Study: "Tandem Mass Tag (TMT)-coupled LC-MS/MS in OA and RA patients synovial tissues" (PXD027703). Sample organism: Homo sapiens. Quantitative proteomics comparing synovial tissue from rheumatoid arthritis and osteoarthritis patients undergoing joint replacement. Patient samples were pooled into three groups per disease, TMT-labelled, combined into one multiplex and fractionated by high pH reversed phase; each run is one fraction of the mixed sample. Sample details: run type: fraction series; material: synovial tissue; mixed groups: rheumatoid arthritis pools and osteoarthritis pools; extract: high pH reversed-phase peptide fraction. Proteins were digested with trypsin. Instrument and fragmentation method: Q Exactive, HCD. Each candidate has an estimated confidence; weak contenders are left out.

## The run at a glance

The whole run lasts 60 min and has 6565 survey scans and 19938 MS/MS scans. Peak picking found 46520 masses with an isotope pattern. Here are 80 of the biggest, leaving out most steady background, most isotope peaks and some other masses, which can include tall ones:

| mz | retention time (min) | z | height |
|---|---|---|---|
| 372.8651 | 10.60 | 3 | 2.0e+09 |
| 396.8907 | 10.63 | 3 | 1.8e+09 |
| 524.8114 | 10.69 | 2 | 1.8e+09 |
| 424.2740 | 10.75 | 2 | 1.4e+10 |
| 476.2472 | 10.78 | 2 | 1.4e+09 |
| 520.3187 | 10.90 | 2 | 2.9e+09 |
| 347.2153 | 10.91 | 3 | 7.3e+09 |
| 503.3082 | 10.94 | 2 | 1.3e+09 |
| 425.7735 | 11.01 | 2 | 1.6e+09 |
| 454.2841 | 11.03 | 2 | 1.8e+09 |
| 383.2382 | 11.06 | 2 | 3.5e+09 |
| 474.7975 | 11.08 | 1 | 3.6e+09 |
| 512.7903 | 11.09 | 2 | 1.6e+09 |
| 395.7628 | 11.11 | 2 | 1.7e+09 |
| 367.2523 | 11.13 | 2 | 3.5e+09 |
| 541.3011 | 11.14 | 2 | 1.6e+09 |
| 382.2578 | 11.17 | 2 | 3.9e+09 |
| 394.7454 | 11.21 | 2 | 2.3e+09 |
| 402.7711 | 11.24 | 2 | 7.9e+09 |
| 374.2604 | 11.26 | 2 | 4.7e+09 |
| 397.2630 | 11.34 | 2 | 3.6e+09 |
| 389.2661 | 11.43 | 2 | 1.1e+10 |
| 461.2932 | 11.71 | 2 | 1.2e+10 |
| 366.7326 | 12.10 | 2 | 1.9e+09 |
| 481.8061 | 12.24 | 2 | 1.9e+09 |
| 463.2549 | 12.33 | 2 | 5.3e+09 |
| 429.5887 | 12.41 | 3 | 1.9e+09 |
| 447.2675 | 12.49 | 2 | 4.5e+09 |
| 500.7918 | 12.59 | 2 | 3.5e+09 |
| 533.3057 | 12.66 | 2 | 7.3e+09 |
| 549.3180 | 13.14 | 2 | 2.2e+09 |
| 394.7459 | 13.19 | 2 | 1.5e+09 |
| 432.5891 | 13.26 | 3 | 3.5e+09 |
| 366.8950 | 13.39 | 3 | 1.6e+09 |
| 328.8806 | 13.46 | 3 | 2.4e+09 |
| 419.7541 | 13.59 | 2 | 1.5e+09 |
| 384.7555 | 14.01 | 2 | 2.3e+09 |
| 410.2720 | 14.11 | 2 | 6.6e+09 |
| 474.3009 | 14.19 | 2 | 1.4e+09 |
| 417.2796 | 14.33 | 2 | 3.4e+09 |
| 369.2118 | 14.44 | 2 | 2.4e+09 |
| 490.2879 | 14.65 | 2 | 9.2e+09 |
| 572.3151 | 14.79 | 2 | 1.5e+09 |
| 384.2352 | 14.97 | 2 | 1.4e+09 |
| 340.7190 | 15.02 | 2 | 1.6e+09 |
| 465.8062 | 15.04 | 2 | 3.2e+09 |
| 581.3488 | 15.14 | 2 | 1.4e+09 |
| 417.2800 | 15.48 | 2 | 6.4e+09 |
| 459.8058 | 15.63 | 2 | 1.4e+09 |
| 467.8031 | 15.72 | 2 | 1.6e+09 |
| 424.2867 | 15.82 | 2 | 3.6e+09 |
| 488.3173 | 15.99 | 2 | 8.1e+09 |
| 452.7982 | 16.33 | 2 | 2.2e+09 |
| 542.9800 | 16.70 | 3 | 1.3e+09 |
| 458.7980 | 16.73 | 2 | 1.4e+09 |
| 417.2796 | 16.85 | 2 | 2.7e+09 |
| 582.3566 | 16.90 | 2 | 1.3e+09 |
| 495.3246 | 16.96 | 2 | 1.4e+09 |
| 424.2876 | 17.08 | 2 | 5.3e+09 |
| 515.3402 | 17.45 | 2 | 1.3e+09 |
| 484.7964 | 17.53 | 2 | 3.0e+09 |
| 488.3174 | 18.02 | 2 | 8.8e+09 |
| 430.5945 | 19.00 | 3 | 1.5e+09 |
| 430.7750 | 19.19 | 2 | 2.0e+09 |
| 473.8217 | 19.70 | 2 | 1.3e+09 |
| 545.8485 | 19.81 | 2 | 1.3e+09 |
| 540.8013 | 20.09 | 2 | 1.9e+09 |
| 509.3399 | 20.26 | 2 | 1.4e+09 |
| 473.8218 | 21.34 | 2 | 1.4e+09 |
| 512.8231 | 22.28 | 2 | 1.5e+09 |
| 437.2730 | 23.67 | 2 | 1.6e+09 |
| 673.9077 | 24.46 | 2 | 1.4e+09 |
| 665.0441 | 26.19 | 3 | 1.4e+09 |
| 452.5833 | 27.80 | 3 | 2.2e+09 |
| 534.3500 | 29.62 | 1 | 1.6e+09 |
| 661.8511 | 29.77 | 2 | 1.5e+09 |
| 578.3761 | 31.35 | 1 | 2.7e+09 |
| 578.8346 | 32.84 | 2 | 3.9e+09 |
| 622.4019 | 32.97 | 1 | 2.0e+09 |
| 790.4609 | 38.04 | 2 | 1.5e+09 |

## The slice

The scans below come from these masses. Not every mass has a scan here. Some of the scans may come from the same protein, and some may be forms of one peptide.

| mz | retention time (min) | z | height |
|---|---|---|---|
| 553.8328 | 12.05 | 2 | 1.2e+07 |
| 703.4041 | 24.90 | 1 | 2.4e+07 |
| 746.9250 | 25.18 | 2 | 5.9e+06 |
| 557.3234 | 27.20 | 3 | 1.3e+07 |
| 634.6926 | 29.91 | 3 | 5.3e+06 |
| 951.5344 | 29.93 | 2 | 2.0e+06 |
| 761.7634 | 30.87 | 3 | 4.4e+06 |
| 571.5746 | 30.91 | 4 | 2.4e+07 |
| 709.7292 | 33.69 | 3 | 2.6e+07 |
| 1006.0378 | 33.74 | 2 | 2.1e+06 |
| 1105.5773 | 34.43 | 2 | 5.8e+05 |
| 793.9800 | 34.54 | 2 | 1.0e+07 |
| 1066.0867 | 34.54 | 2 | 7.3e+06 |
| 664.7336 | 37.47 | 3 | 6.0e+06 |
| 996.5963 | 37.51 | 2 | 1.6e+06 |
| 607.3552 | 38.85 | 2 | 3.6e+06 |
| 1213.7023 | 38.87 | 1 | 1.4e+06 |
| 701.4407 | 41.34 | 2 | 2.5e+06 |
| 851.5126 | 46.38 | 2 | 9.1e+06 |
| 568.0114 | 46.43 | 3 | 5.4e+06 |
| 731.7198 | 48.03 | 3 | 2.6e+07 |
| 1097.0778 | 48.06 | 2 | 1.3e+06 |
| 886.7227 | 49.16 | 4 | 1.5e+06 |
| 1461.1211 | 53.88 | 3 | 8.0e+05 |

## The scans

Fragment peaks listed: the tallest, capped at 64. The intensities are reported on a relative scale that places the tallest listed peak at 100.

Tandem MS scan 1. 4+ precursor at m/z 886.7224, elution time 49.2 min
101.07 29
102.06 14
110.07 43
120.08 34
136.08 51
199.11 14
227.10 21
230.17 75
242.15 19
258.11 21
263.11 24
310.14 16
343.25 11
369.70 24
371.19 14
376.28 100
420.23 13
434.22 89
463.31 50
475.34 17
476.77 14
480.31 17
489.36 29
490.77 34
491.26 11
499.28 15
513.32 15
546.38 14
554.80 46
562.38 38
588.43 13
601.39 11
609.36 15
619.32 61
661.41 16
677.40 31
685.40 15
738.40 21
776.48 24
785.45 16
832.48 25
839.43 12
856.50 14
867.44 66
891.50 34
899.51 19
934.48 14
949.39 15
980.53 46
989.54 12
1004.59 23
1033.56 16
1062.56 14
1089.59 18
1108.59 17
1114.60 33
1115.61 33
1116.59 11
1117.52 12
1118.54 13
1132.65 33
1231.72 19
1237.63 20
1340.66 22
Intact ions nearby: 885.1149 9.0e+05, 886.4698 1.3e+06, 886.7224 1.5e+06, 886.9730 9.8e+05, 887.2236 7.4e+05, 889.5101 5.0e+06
Peptide matches:
- (tmt)-LHEEEIQELQAQIQEQHVQIDVDVSK(tmt) [0.99]
Protein: Vimentin (VIM, P08670)
Annotation: immonium Q (101.07), immonium E (102.06), immonium H (110.07), intact tag (230.17), internal IQ (242.15), internal QE (258.11), b1 (343.25), b4^2 (369.70), internal EIQ (371.19), y1 (376.28), b5^2 (434.22), y2 (463.31), b2 (480.31), b6^2 (490.77), b7^2 (554.80), y3 (562.38), b3 (609.36), b8^2 (619.32), y4 (677.40), b4 (738.40), y5 (776.48), b12^2 (839.43), b5 (867.44), y6 (891.50), b6 (980.53), y15-17^2 (989.54), y7 (1004.59), y16^2 (1033.56), b7 (1108.59), y8-17 (1115.61), y8 (1132.65), y9 (1231.72), b8 (1237.63)

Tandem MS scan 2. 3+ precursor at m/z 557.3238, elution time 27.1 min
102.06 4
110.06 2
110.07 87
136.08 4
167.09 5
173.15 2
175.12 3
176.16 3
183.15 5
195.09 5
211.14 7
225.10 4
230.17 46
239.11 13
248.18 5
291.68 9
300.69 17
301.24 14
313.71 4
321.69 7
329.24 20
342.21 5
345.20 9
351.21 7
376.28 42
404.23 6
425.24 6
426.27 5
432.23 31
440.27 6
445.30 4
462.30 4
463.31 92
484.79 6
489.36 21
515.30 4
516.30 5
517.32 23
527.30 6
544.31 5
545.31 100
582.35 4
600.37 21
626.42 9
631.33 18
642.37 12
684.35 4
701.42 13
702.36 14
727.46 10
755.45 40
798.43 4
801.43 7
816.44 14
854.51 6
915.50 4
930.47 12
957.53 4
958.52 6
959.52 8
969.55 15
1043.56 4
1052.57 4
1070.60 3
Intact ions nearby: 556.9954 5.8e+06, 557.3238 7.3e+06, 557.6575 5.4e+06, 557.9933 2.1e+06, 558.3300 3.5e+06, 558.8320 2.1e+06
Peptide matches:
- (tmt)-DSLPLVDTHSK(tmt) [0.99]
Protein: Vimentin (VIM, P08670)
Annotation: immonium H (110.07), internal LP-28 (183.15), internal LP (211.14), internal HS (225.10), intact tag (230.17), internal TH (239.11), y3-18^2 (291.68), y3^2 (300.69), y4-18^2 (342.21), b1 (345.20), y4^2 (351.21), y1 (376.28), a2 (404.23), internal PLVD (425.24), b2 (432.23), y2-18 (445.30), y2 (463.31), a3 (517.32), b3-18 (527.30), b3 (545.31), y3-18 (582.35), y3 (600.37), b4 (642.37), y4 (701.42), a5 (727.46), b5 (755.45), y5-18 (798.43), y5 (816.44), b6 (854.51), y6 (915.50), b7 (969.55), b8 (1070.60)

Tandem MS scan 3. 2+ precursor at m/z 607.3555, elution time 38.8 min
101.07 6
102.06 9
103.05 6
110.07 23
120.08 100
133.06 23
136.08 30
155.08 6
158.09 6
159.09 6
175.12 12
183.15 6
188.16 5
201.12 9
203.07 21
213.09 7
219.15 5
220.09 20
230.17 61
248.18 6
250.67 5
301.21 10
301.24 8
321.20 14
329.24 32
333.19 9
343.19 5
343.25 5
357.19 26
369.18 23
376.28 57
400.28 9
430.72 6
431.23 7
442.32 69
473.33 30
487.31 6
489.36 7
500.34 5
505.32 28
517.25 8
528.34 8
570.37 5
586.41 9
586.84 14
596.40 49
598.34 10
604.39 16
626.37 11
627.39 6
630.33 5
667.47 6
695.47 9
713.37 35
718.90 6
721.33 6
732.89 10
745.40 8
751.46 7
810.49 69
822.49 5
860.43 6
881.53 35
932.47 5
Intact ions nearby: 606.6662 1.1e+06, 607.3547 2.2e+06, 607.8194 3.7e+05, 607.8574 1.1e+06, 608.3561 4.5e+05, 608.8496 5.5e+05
Peptide matches:
- (tmt)-VLPGVDALSN [0.99]
Protein: Phosphoglycerate kinase 1 (PGK1, P00558)
Annotation: y1 (133.06), y2-17 (203.07), y2 (220.09), intact tag (230.17), a1 (301.24), b1 (329.24), internal PGVD (369.18), b2 (442.32), b4 (596.40), b6 (810.49), b7 (881.53)

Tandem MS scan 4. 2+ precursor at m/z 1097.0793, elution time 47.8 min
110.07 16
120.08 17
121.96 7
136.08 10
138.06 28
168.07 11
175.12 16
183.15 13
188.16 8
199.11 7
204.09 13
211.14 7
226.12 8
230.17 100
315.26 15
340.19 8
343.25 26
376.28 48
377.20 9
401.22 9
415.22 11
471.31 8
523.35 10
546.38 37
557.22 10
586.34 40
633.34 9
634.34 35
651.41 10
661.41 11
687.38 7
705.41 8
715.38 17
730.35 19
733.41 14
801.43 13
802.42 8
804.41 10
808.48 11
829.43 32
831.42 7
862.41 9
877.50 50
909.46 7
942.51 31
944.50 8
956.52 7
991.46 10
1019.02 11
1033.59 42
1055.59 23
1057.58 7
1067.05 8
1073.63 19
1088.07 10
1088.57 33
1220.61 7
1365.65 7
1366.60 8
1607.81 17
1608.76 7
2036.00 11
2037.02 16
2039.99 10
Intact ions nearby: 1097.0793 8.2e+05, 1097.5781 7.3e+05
Peptide matches:
- (tmt)-LQDEIQNMK(tmt)EEMAR [0.99]
Protein: Vimentin (VIM, P08670)
Annotation: y1 (175.12), intact tag (230.17), a1 (315.26), b1 (343.25), y3 (377.20), b2 (471.31), b3 (586.34), b4 (715.38), y11^2 (804.41), precursor-18^2 (1088.07), precursor-17^2 (1088.57), y11 (1607.81)

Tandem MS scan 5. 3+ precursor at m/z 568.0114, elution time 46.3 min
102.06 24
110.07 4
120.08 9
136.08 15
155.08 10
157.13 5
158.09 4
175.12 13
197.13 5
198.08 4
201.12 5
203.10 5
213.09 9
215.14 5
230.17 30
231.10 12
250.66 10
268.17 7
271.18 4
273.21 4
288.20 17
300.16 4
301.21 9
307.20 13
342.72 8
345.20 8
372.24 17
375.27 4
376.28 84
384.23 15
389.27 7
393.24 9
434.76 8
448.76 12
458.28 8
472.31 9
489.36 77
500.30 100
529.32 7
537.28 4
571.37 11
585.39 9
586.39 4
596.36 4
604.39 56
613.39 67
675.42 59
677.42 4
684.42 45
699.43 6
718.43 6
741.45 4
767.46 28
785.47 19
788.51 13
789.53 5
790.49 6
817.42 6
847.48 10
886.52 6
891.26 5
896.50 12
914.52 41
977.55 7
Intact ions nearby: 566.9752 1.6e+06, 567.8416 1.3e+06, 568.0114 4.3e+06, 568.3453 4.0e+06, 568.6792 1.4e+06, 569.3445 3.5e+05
Peptide matches:
- (tmt)-AAQLATEIADIK(tmt) [0.99]
Protein: Early endosome antigen 1 (EEA1, Q15075)
Annotation: immonium E (102.06), internal TE-28 (203.10), internal TE-18 (213.09), intact tag (230.17), internal TE (231.10), a1 (273.21), internal IAD (300.16), b1 (301.21), b2 (372.24), y1 (376.28), a3 (472.31), y2 (489.36), b3 (500.30), a4 (585.39), b4-17 (596.36), y3 (604.39), b4 (613.39), y4 (675.42), b5 (684.42), b6-18 (767.46), b6 (785.47), y5 (788.51), a7 (886.52), b7-18 (896.50), b7 (914.52)

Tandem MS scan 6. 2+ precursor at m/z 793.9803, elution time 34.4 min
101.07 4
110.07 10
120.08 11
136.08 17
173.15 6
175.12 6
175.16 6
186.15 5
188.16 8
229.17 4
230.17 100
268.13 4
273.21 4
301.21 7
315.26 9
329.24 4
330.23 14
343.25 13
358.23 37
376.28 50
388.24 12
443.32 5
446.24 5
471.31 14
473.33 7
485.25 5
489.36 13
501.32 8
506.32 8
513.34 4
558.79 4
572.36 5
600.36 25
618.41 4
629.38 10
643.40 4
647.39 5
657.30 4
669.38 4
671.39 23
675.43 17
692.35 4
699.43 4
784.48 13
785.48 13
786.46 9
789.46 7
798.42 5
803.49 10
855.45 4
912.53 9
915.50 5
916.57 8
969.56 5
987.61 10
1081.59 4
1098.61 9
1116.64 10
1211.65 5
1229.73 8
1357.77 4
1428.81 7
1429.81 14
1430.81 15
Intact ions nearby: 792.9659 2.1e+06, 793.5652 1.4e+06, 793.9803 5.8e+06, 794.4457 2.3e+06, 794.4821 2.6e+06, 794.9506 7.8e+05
Peptide matches:
- (tmt)-QIEALQGELK(tmt) [0.99]
Protein: Early endosome antigen 1 (EEA1, Q15075)
Annotation: immonium Q (101.07), intact tag (230.17), a1 (330.23), b1 (358.23), y1 (376.28), a2 (443.32), b2 (471.31), y2 (489.36), a3 (572.36), b3 (600.36), y3 (618.41), a4 (643.40), b4 (671.39), y4 (675.43), b5 (784.48), precursor-17^2 (785.48), y5-17 (786.46), y5 (803.49), b6 (912.53), y6 (916.57), b7 (969.56), y7 (987.61), b8-17 (1081.59), b8 (1098.61), y8 (1116.64), y9 (1229.73)

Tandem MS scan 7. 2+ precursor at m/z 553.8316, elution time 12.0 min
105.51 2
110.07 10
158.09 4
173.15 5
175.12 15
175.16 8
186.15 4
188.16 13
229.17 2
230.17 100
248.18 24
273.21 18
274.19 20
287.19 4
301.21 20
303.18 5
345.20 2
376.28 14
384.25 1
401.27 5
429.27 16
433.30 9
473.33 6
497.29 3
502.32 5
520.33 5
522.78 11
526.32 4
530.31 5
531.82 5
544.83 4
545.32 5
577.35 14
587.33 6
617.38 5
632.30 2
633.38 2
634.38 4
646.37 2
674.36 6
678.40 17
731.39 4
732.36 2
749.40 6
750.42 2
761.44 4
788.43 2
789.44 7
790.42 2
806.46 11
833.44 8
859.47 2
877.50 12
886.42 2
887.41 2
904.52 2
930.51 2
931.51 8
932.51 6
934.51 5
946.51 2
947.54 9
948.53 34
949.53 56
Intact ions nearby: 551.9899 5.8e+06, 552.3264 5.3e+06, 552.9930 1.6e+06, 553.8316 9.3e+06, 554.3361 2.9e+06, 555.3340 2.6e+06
Peptide matches:
- (tmt)-AQTGSGK(tmt) [0.99]
Protein: ATP-dependent RNA helicase DDX3X (DDX3X, O00571) (or a close relative)
Annotation: intact tag (230.17), a1 (273.21), b1 (301.21), y1 (376.28), a2 (401.27), b2 (429.27), y2 (433.30), a3 (502.32), y3 (520.33), b3 (530.31), precursor-18^2 (544.83), precursor-17^2 (545.32), y4 (577.35), b4 (587.33), y5 (678.40), b6 (731.39), y6 (806.46)

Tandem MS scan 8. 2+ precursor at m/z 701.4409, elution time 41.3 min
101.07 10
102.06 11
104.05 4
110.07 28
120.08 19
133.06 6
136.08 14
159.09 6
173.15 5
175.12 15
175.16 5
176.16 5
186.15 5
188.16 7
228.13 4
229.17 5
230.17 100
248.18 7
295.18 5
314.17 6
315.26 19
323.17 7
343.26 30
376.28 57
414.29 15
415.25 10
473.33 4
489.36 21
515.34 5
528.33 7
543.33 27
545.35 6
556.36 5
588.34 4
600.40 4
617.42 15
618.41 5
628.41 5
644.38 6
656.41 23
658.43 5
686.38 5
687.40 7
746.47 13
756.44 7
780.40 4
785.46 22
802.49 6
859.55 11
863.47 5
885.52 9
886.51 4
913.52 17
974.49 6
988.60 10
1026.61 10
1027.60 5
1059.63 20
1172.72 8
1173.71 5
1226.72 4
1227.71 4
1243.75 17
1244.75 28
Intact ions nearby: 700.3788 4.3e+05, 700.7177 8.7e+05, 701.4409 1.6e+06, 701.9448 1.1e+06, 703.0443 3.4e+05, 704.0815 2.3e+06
Peptide matches:
- (tmt)-LAELEQLK(tmt) [0.99]
Protein: Vimentin (VIM, P08670)
Annotation: immonium Q (101.07), immonium E (102.06), intact tag (230.17), internal AEL (314.17), a1 (315.26), b1 (343.26), y1 (376.28), b2 (414.29), y2 (489.36), a3 (515.34), b3 (543.33), y3-17 (600.40), y3 (617.42), y4 (746.47), b5 (785.46), y5 (859.55), b6 (913.52), y6 (988.60), b7 (1026.61), y7 (1059.63)

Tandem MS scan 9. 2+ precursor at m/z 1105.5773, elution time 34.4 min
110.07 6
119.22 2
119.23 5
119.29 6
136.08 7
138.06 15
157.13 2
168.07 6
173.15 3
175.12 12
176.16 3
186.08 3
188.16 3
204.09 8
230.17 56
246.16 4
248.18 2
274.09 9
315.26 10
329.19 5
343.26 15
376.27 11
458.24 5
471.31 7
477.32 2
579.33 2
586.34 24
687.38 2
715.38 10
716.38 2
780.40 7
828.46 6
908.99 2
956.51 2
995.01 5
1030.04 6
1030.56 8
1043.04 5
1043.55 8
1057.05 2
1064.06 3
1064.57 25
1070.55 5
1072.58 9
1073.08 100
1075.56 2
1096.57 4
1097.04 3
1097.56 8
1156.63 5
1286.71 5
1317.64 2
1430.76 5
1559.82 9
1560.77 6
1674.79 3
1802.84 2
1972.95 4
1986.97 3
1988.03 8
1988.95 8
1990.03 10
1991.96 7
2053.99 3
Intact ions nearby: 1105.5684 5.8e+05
Peptide matches:
- (tmt)-LQDEIQNMK(tmt)EEM(ox)AR at M+1 [0.80]
- (tmt)-LQDEIQNM(ox)K(tmt)EEMAR at M+1 [0.20]
The fragments leave the site open.
Protein: Vimentin (VIM, P08670)
Annotation (top candidate): y1 (175.12), intact tag (230.17), y2 (246.16), a1 (315.26), y3-64 (329.19), b1 (343.26), y4-64 (458.24), b2 (471.31), b3 (586.34), a4 (687.38), b4 (715.38), b5 (828.46), b11^2 (908.99), b7 (1070.55), precursor-64^2 (1073.08), precursor-17^2 (1096.57), y10-64 (1430.76)

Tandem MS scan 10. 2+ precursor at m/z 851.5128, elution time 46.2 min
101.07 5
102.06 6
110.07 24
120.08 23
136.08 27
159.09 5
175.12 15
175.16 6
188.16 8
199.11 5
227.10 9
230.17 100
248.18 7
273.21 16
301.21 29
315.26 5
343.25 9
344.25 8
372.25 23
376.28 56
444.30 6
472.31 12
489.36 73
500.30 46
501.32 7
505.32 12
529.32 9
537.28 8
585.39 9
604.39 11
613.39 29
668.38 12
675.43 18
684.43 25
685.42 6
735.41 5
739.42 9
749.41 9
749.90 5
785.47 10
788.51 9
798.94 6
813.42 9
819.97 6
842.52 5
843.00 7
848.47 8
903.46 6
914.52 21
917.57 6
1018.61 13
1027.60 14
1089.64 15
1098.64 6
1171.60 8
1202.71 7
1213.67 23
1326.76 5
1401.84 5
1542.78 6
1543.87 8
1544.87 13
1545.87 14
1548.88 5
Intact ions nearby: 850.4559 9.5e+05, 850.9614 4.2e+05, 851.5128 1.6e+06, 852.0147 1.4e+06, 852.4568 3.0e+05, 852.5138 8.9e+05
The same neutral mass as scan 5, at another charge and at about the same time. The peaks in common include that scan's b5, b6, b7, y1, y2, y3, y4 and y5.
Peptide matches:
- (tmt)-AAQLATEIADIK(tmt) [0.99]
Protein: Early endosome antigen 1 (EEA1, Q15075)
Annotation: immonium Q (101.07), immonium E (102.06), intact tag (230.17), a1 (273.21), b1 (301.21), a2 (344.25), b2 (372.25), y1 (376.28), a3 (472.31), y2 (489.36), b3 (500.30), a4 (585.39), y3 (604.39), b4 (613.39), y4 (675.43), b5 (684.43), b6 (785.47), y5 (788.51), precursor-18^2 (842.52), precursor-17^2 (843.00), b7 (914.52), y7 (1018.61), b8 (1027.60), y8 (1089.64), b9 (1098.64), b10 (1213.67), b11 (1326.76)

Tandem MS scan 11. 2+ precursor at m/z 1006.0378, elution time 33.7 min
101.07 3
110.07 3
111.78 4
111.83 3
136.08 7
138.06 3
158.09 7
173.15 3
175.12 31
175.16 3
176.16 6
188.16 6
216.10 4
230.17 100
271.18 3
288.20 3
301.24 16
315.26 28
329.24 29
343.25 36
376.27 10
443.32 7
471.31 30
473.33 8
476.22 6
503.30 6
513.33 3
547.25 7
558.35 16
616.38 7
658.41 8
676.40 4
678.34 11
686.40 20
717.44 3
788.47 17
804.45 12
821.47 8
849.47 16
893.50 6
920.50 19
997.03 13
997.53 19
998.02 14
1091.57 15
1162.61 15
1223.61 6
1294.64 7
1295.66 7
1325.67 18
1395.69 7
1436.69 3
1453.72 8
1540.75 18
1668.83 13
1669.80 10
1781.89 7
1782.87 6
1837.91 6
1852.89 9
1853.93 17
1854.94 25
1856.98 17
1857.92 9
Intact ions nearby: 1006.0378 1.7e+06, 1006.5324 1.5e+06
Peptide matches:
- (tmt)-LQSQYASSEATISQLR [0.99]
Protein: Early endosome antigen 1 (EEA1, Q15075)
Annotation: immonium Q (101.07), immonium Y (136.08), y1-17 (158.09), y1 (175.12), internal QS (216.10), intact tag (230.17), y2-17 (271.18), y2 (288.20), a1 (315.26), b1 (343.25), a2 (443.32), b2 (471.31), y4 (503.30), b3 (558.35), y5 (616.38), a4 (658.41), b4 (686.40), y6 (717.44), y7 (788.47), a5 (821.47), b5 (849.47), b6 (920.50), precursor-18^2 (997.03), precursor-17^2 (997.53), y10 (1091.57), y11 (1162.61), b9 (1223.61), b10 (1294.64), b10 M+1 (1295.66), y12 (1325.67), b11 (1395.69), y13-17 (1436.69), y13 (1453.72), y14 (1540.75), y15 (1668.83)

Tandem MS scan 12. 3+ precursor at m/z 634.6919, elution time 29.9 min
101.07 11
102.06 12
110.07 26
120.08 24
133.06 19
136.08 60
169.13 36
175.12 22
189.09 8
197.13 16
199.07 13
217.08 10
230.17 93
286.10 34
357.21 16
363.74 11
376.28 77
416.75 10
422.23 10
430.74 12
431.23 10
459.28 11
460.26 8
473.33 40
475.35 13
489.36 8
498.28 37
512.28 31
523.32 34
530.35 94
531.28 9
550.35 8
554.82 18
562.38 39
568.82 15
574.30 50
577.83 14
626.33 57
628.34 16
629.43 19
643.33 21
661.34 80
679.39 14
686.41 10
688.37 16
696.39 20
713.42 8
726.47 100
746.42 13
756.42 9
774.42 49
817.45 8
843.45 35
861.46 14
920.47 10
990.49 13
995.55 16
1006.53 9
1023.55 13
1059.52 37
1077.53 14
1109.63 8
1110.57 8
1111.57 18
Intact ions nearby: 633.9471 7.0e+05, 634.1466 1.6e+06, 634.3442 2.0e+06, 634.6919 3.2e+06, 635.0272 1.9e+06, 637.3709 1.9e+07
Peptide matches:
- (tmt)-SAADSISESVPVGPK(tmt) [0.99]
Protein: Ubiquitin carboxyl-terminal hydrolase 5 (USP5, P45974)
Annotation: immonium E (102.06), internal VP-28 (169.13), internal SE-28 (189.09), internal VP (197.13), internal SE-18 (199.07), internal SE (217.08), intact tag (230.17), y5^2 (363.74), y1 (376.28), b3 (459.28), y2 (473.33), y3 (530.35), b4 (574.30), y4 (629.43), b5-18 (643.33), b5 (661.34), y5 (726.47), a6 (746.42), b6-18 (756.42), b6 (774.42), b7 (861.46), b8 (990.49), b9-18 (1059.52), b9 (1077.53)

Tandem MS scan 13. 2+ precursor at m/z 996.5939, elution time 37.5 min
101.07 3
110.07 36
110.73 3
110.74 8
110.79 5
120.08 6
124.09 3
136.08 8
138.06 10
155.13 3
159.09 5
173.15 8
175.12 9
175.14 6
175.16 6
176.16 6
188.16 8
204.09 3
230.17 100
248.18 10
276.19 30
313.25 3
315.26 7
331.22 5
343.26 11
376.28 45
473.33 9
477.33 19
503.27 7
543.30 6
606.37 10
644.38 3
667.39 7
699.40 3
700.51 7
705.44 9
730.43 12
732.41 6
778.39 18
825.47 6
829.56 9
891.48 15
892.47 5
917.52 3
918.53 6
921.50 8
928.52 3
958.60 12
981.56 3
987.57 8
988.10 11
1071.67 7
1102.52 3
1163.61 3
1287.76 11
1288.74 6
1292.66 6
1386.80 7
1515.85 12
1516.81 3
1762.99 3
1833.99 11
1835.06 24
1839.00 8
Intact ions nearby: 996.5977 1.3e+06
Peptide matches:
- (tmt)-LK(tmt)EELSEVETK(tmt) [0.99]
Protein: Early endosome antigen 1 (EEA1, Q15075)
Annotation: intact tag (230.17), a1 (315.26), b1 (343.26), y1 (376.28), y2 (477.33), y3 (606.37), b7^2 (644.38), b2 (700.51), y4 (705.44), y10^2 (825.47), b3 (829.56), y6 (921.50), b4 (958.60), precursor-18^2 (987.57), b5 (1071.67), b7 (1287.76), y9 (1292.66), b8 (1386.80), b9 (1515.85)

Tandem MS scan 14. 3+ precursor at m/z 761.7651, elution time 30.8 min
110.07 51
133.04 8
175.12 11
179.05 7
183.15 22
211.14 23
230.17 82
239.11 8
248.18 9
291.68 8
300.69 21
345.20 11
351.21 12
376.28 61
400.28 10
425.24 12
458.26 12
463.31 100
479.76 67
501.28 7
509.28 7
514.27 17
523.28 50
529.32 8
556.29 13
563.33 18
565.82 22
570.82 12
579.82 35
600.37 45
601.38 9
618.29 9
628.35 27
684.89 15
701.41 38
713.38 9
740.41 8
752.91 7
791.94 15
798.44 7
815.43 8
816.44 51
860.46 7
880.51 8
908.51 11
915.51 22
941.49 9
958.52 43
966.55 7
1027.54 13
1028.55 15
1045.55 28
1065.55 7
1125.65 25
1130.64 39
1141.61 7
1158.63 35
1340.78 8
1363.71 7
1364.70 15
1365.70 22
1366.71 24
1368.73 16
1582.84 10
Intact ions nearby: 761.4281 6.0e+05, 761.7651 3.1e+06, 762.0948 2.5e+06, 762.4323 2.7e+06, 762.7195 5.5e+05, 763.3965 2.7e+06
Relative to scan 2, this peptide measures about 613.32 Da heavier. Recurring here: that scan's y1, y2, y3, y3^2, y4, y4^2, y5 and y6. Moved by the same mass: that scan's b1 to 958.52 (b6 here), b2 to 1045.55 (b7 here), b3 to 1158.63 (b8 here).
Peptide matches:
- (tmt)-RETNLDSLPLVDTHSK(tmt) [0.99]
Protein: Vimentin (VIM, P08670)
Annotation: immonium H (110.07), internal LP-28 (183.15), internal LP (211.14), intact tag (230.17), internal TH (239.11), y3-18^2 (291.68), y3^2 (300.69), y4^2 (351.21), y1 (376.28), internal PLVD (425.24), y6^2 (458.26), y2 (463.31), b6^2 (479.76), b7-18^2 (514.27), b7^2 (523.28), y8^2 (563.33), b8-18^2 (570.82), b8^2 (579.82), y3 (600.37), b9^2 (628.35), b10^2 (684.89), y4 (701.41), b4-17 (713.38), b12^2 (791.94), y5 (816.44), y6 (915.51), b6-17 (941.49), b6 (958.52), b7-18 (1027.54), b7-18 M+1 (1028.55), b7 (1045.55), y8 (1125.65), a8 (1130.64), b8-17 (1141.61), b8 (1158.63)

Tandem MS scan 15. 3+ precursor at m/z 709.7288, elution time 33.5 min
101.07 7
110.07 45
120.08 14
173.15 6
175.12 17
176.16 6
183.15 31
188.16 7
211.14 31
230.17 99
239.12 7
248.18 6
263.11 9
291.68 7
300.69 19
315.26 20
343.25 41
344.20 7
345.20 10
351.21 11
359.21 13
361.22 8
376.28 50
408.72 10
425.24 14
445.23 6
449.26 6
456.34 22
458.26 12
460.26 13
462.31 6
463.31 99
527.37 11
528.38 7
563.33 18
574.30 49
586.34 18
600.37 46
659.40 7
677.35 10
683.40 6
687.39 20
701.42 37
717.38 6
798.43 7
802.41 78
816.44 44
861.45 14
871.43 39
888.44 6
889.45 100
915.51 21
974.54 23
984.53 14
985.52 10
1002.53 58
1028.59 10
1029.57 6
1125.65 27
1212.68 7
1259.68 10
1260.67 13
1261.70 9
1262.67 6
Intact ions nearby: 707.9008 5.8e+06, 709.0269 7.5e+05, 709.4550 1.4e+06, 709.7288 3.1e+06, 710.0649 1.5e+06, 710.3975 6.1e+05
Against scan 14, the neutral mass is about 156.11 Da lighter. Recurring here: that scan's y3^2, y4, y4^2, y5, y6, y6^2, y8 and y8^2. Moved by the same mass: scan 14's b6 to 802.41 (b5 here), b7 to 889.45 (b6 here), b8 to 1002.53 (b7 here).
Peptide matches:
- (tmt)-ETNLDSLPLVDTHSK(tmt) [0.99]
Protein: Vimentin (VIM, P08670)
Annotation: immonium H (110.07), internal LP-28 (183.15), internal LP (211.14), intact tag (230.17), internal TH (239.12), y3-18^2 (291.68), y3^2 (300.69), y4^2 (351.21), b1 (359.21), y1 (376.28), y5^2 (408.72), internal PLVD (425.24), y6-18^2 (449.26), y6^2 (458.26), b2 (460.26), y2 (463.31), y8^2 (563.33), b3 (574.30), y3 (600.37), b4 (687.39), y4 (701.42), y5-18 (798.43), b5 (802.41), y5 (816.44), a6 (861.45), b6-18 (871.43), b6 (889.45), y6 (915.51), a7 (974.54), b7-18 (984.53), b7 (1002.53), y7 (1028.59), y8 (1125.65)

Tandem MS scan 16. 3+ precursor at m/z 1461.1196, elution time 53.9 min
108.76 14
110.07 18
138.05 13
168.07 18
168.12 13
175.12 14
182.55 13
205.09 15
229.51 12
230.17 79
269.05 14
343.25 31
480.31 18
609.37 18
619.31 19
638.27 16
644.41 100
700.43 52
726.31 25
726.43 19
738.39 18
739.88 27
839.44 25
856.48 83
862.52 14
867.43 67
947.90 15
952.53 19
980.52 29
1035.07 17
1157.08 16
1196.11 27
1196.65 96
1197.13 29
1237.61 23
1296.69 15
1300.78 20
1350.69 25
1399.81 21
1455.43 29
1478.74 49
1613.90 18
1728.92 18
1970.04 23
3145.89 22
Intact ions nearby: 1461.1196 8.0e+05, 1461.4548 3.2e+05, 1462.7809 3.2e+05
Compared with scan 1, the neutral mass is about 837.48 Da heavier. Recurring here: scan 1's b2, b3, b4, b5, b6, b8, b8^2 and b12^2. Moved by the same mass: that scan's y2 to 1300.78 (y10 here).
Peptide matches:
- (tmt)-LHEEEIQELQAQIQEQHVQIDVDVSK(tmt)PDLTAALR [0.90]
Protein: Vimentin (VIM, P08670)
Annotation: immonium H (110.07), y1 (175.12), intact tag (230.17), b1 (343.25), b2 (480.31), b3 (609.37), b8^2 (619.31), y6 (644.41), y11^2 (700.43), b4 (738.39), b10^2 (739.88), b12^2 (839.44), y8 (856.48), b5 (867.43), a6 (952.53), b6 (980.52), b17^2 (1157.08), b8 (1237.61), y10 (1300.78), b9 (1350.69), precursor-17^3 (1455.43), b10 (1478.74)

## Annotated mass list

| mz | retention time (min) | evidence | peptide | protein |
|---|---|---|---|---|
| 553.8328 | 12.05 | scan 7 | (tmt)-AQTGSGK(tmt) | DDX3X (or a close relative) |
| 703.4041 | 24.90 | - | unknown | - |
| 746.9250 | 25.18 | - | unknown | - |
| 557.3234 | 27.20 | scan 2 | (tmt)-DSLPLVDTHSK(tmt) | VIM |
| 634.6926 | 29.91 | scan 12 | (tmt)-SAADSISESVPVGPK(tmt) | USP5 |
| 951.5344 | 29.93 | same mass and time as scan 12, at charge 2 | (tmt)-SAADSISESVPVGPK(tmt) | USP5 |
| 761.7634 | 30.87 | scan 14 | (tmt)-RETNLDSLPLVDTHSK(tmt) | VIM |
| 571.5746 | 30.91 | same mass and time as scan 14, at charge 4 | (tmt)-RETNLDSLPLVDTHSK(tmt) | VIM |
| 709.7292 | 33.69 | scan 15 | (tmt)-ETNLDSLPLVDTHSK(tmt) | VIM |
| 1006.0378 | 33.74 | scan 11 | (tmt)-LQSQYASSEATISQLR | EEA1 |
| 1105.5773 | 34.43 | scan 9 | (tmt)-LQDEIQNMK(tmt)EEM(ox)AR at M+1 (site uncertain) | VIM |
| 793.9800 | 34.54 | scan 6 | (tmt)-QIEALQGELK(tmt) | EEA1 |
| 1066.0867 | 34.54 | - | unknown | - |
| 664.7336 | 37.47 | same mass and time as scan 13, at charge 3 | (tmt)-LK(tmt)EELSEVETK(tmt) | EEA1 |
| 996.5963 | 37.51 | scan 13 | (tmt)-LK(tmt)EELSEVETK(tmt) | EEA1 |
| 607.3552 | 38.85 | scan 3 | (tmt)-VLPGVDALSN | PGK1 |
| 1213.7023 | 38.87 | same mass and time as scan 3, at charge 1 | (tmt)-VLPGVDALSN | PGK1 |
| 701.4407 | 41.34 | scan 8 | (tmt)-LAELEQLK(tmt) | VIM |
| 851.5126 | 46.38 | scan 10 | (tmt)-AAQLATEIADIK(tmt) | EEA1 |
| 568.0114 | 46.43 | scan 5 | (tmt)-AAQLATEIADIK(tmt) | EEA1 |
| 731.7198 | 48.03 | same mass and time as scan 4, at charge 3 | (tmt)-LQDEIQNMK(tmt)EEMAR | VIM |
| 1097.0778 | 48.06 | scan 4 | (tmt)-LQDEIQNMK(tmt)EEMAR | VIM |
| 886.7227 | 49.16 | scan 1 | (tmt)-LHEEEIQELQAQIQEQHVQIDVDVSK(tmt) | VIM |
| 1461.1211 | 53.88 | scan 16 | (tmt)-LHEEEIQELQAQIQEQHVQIDVDVSK(tmt)PDLTAALR | VIM |

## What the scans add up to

- Scans 1, 2, 4, 8, 9, 14, 15 and 16: 7 peptides of Vimentin (VIM, P08670). These scans cover residues 132-139, 237-270, 365-378 and 424-439 of its 466 residues.
- Scans 5, 6, 10, 11 and 13: 4 peptides of Early endosome antigen 1 (EEA1, Q15075). These scans cover residues 165-176, 258-273, 377-387 and 974-983 of its 1411 residues.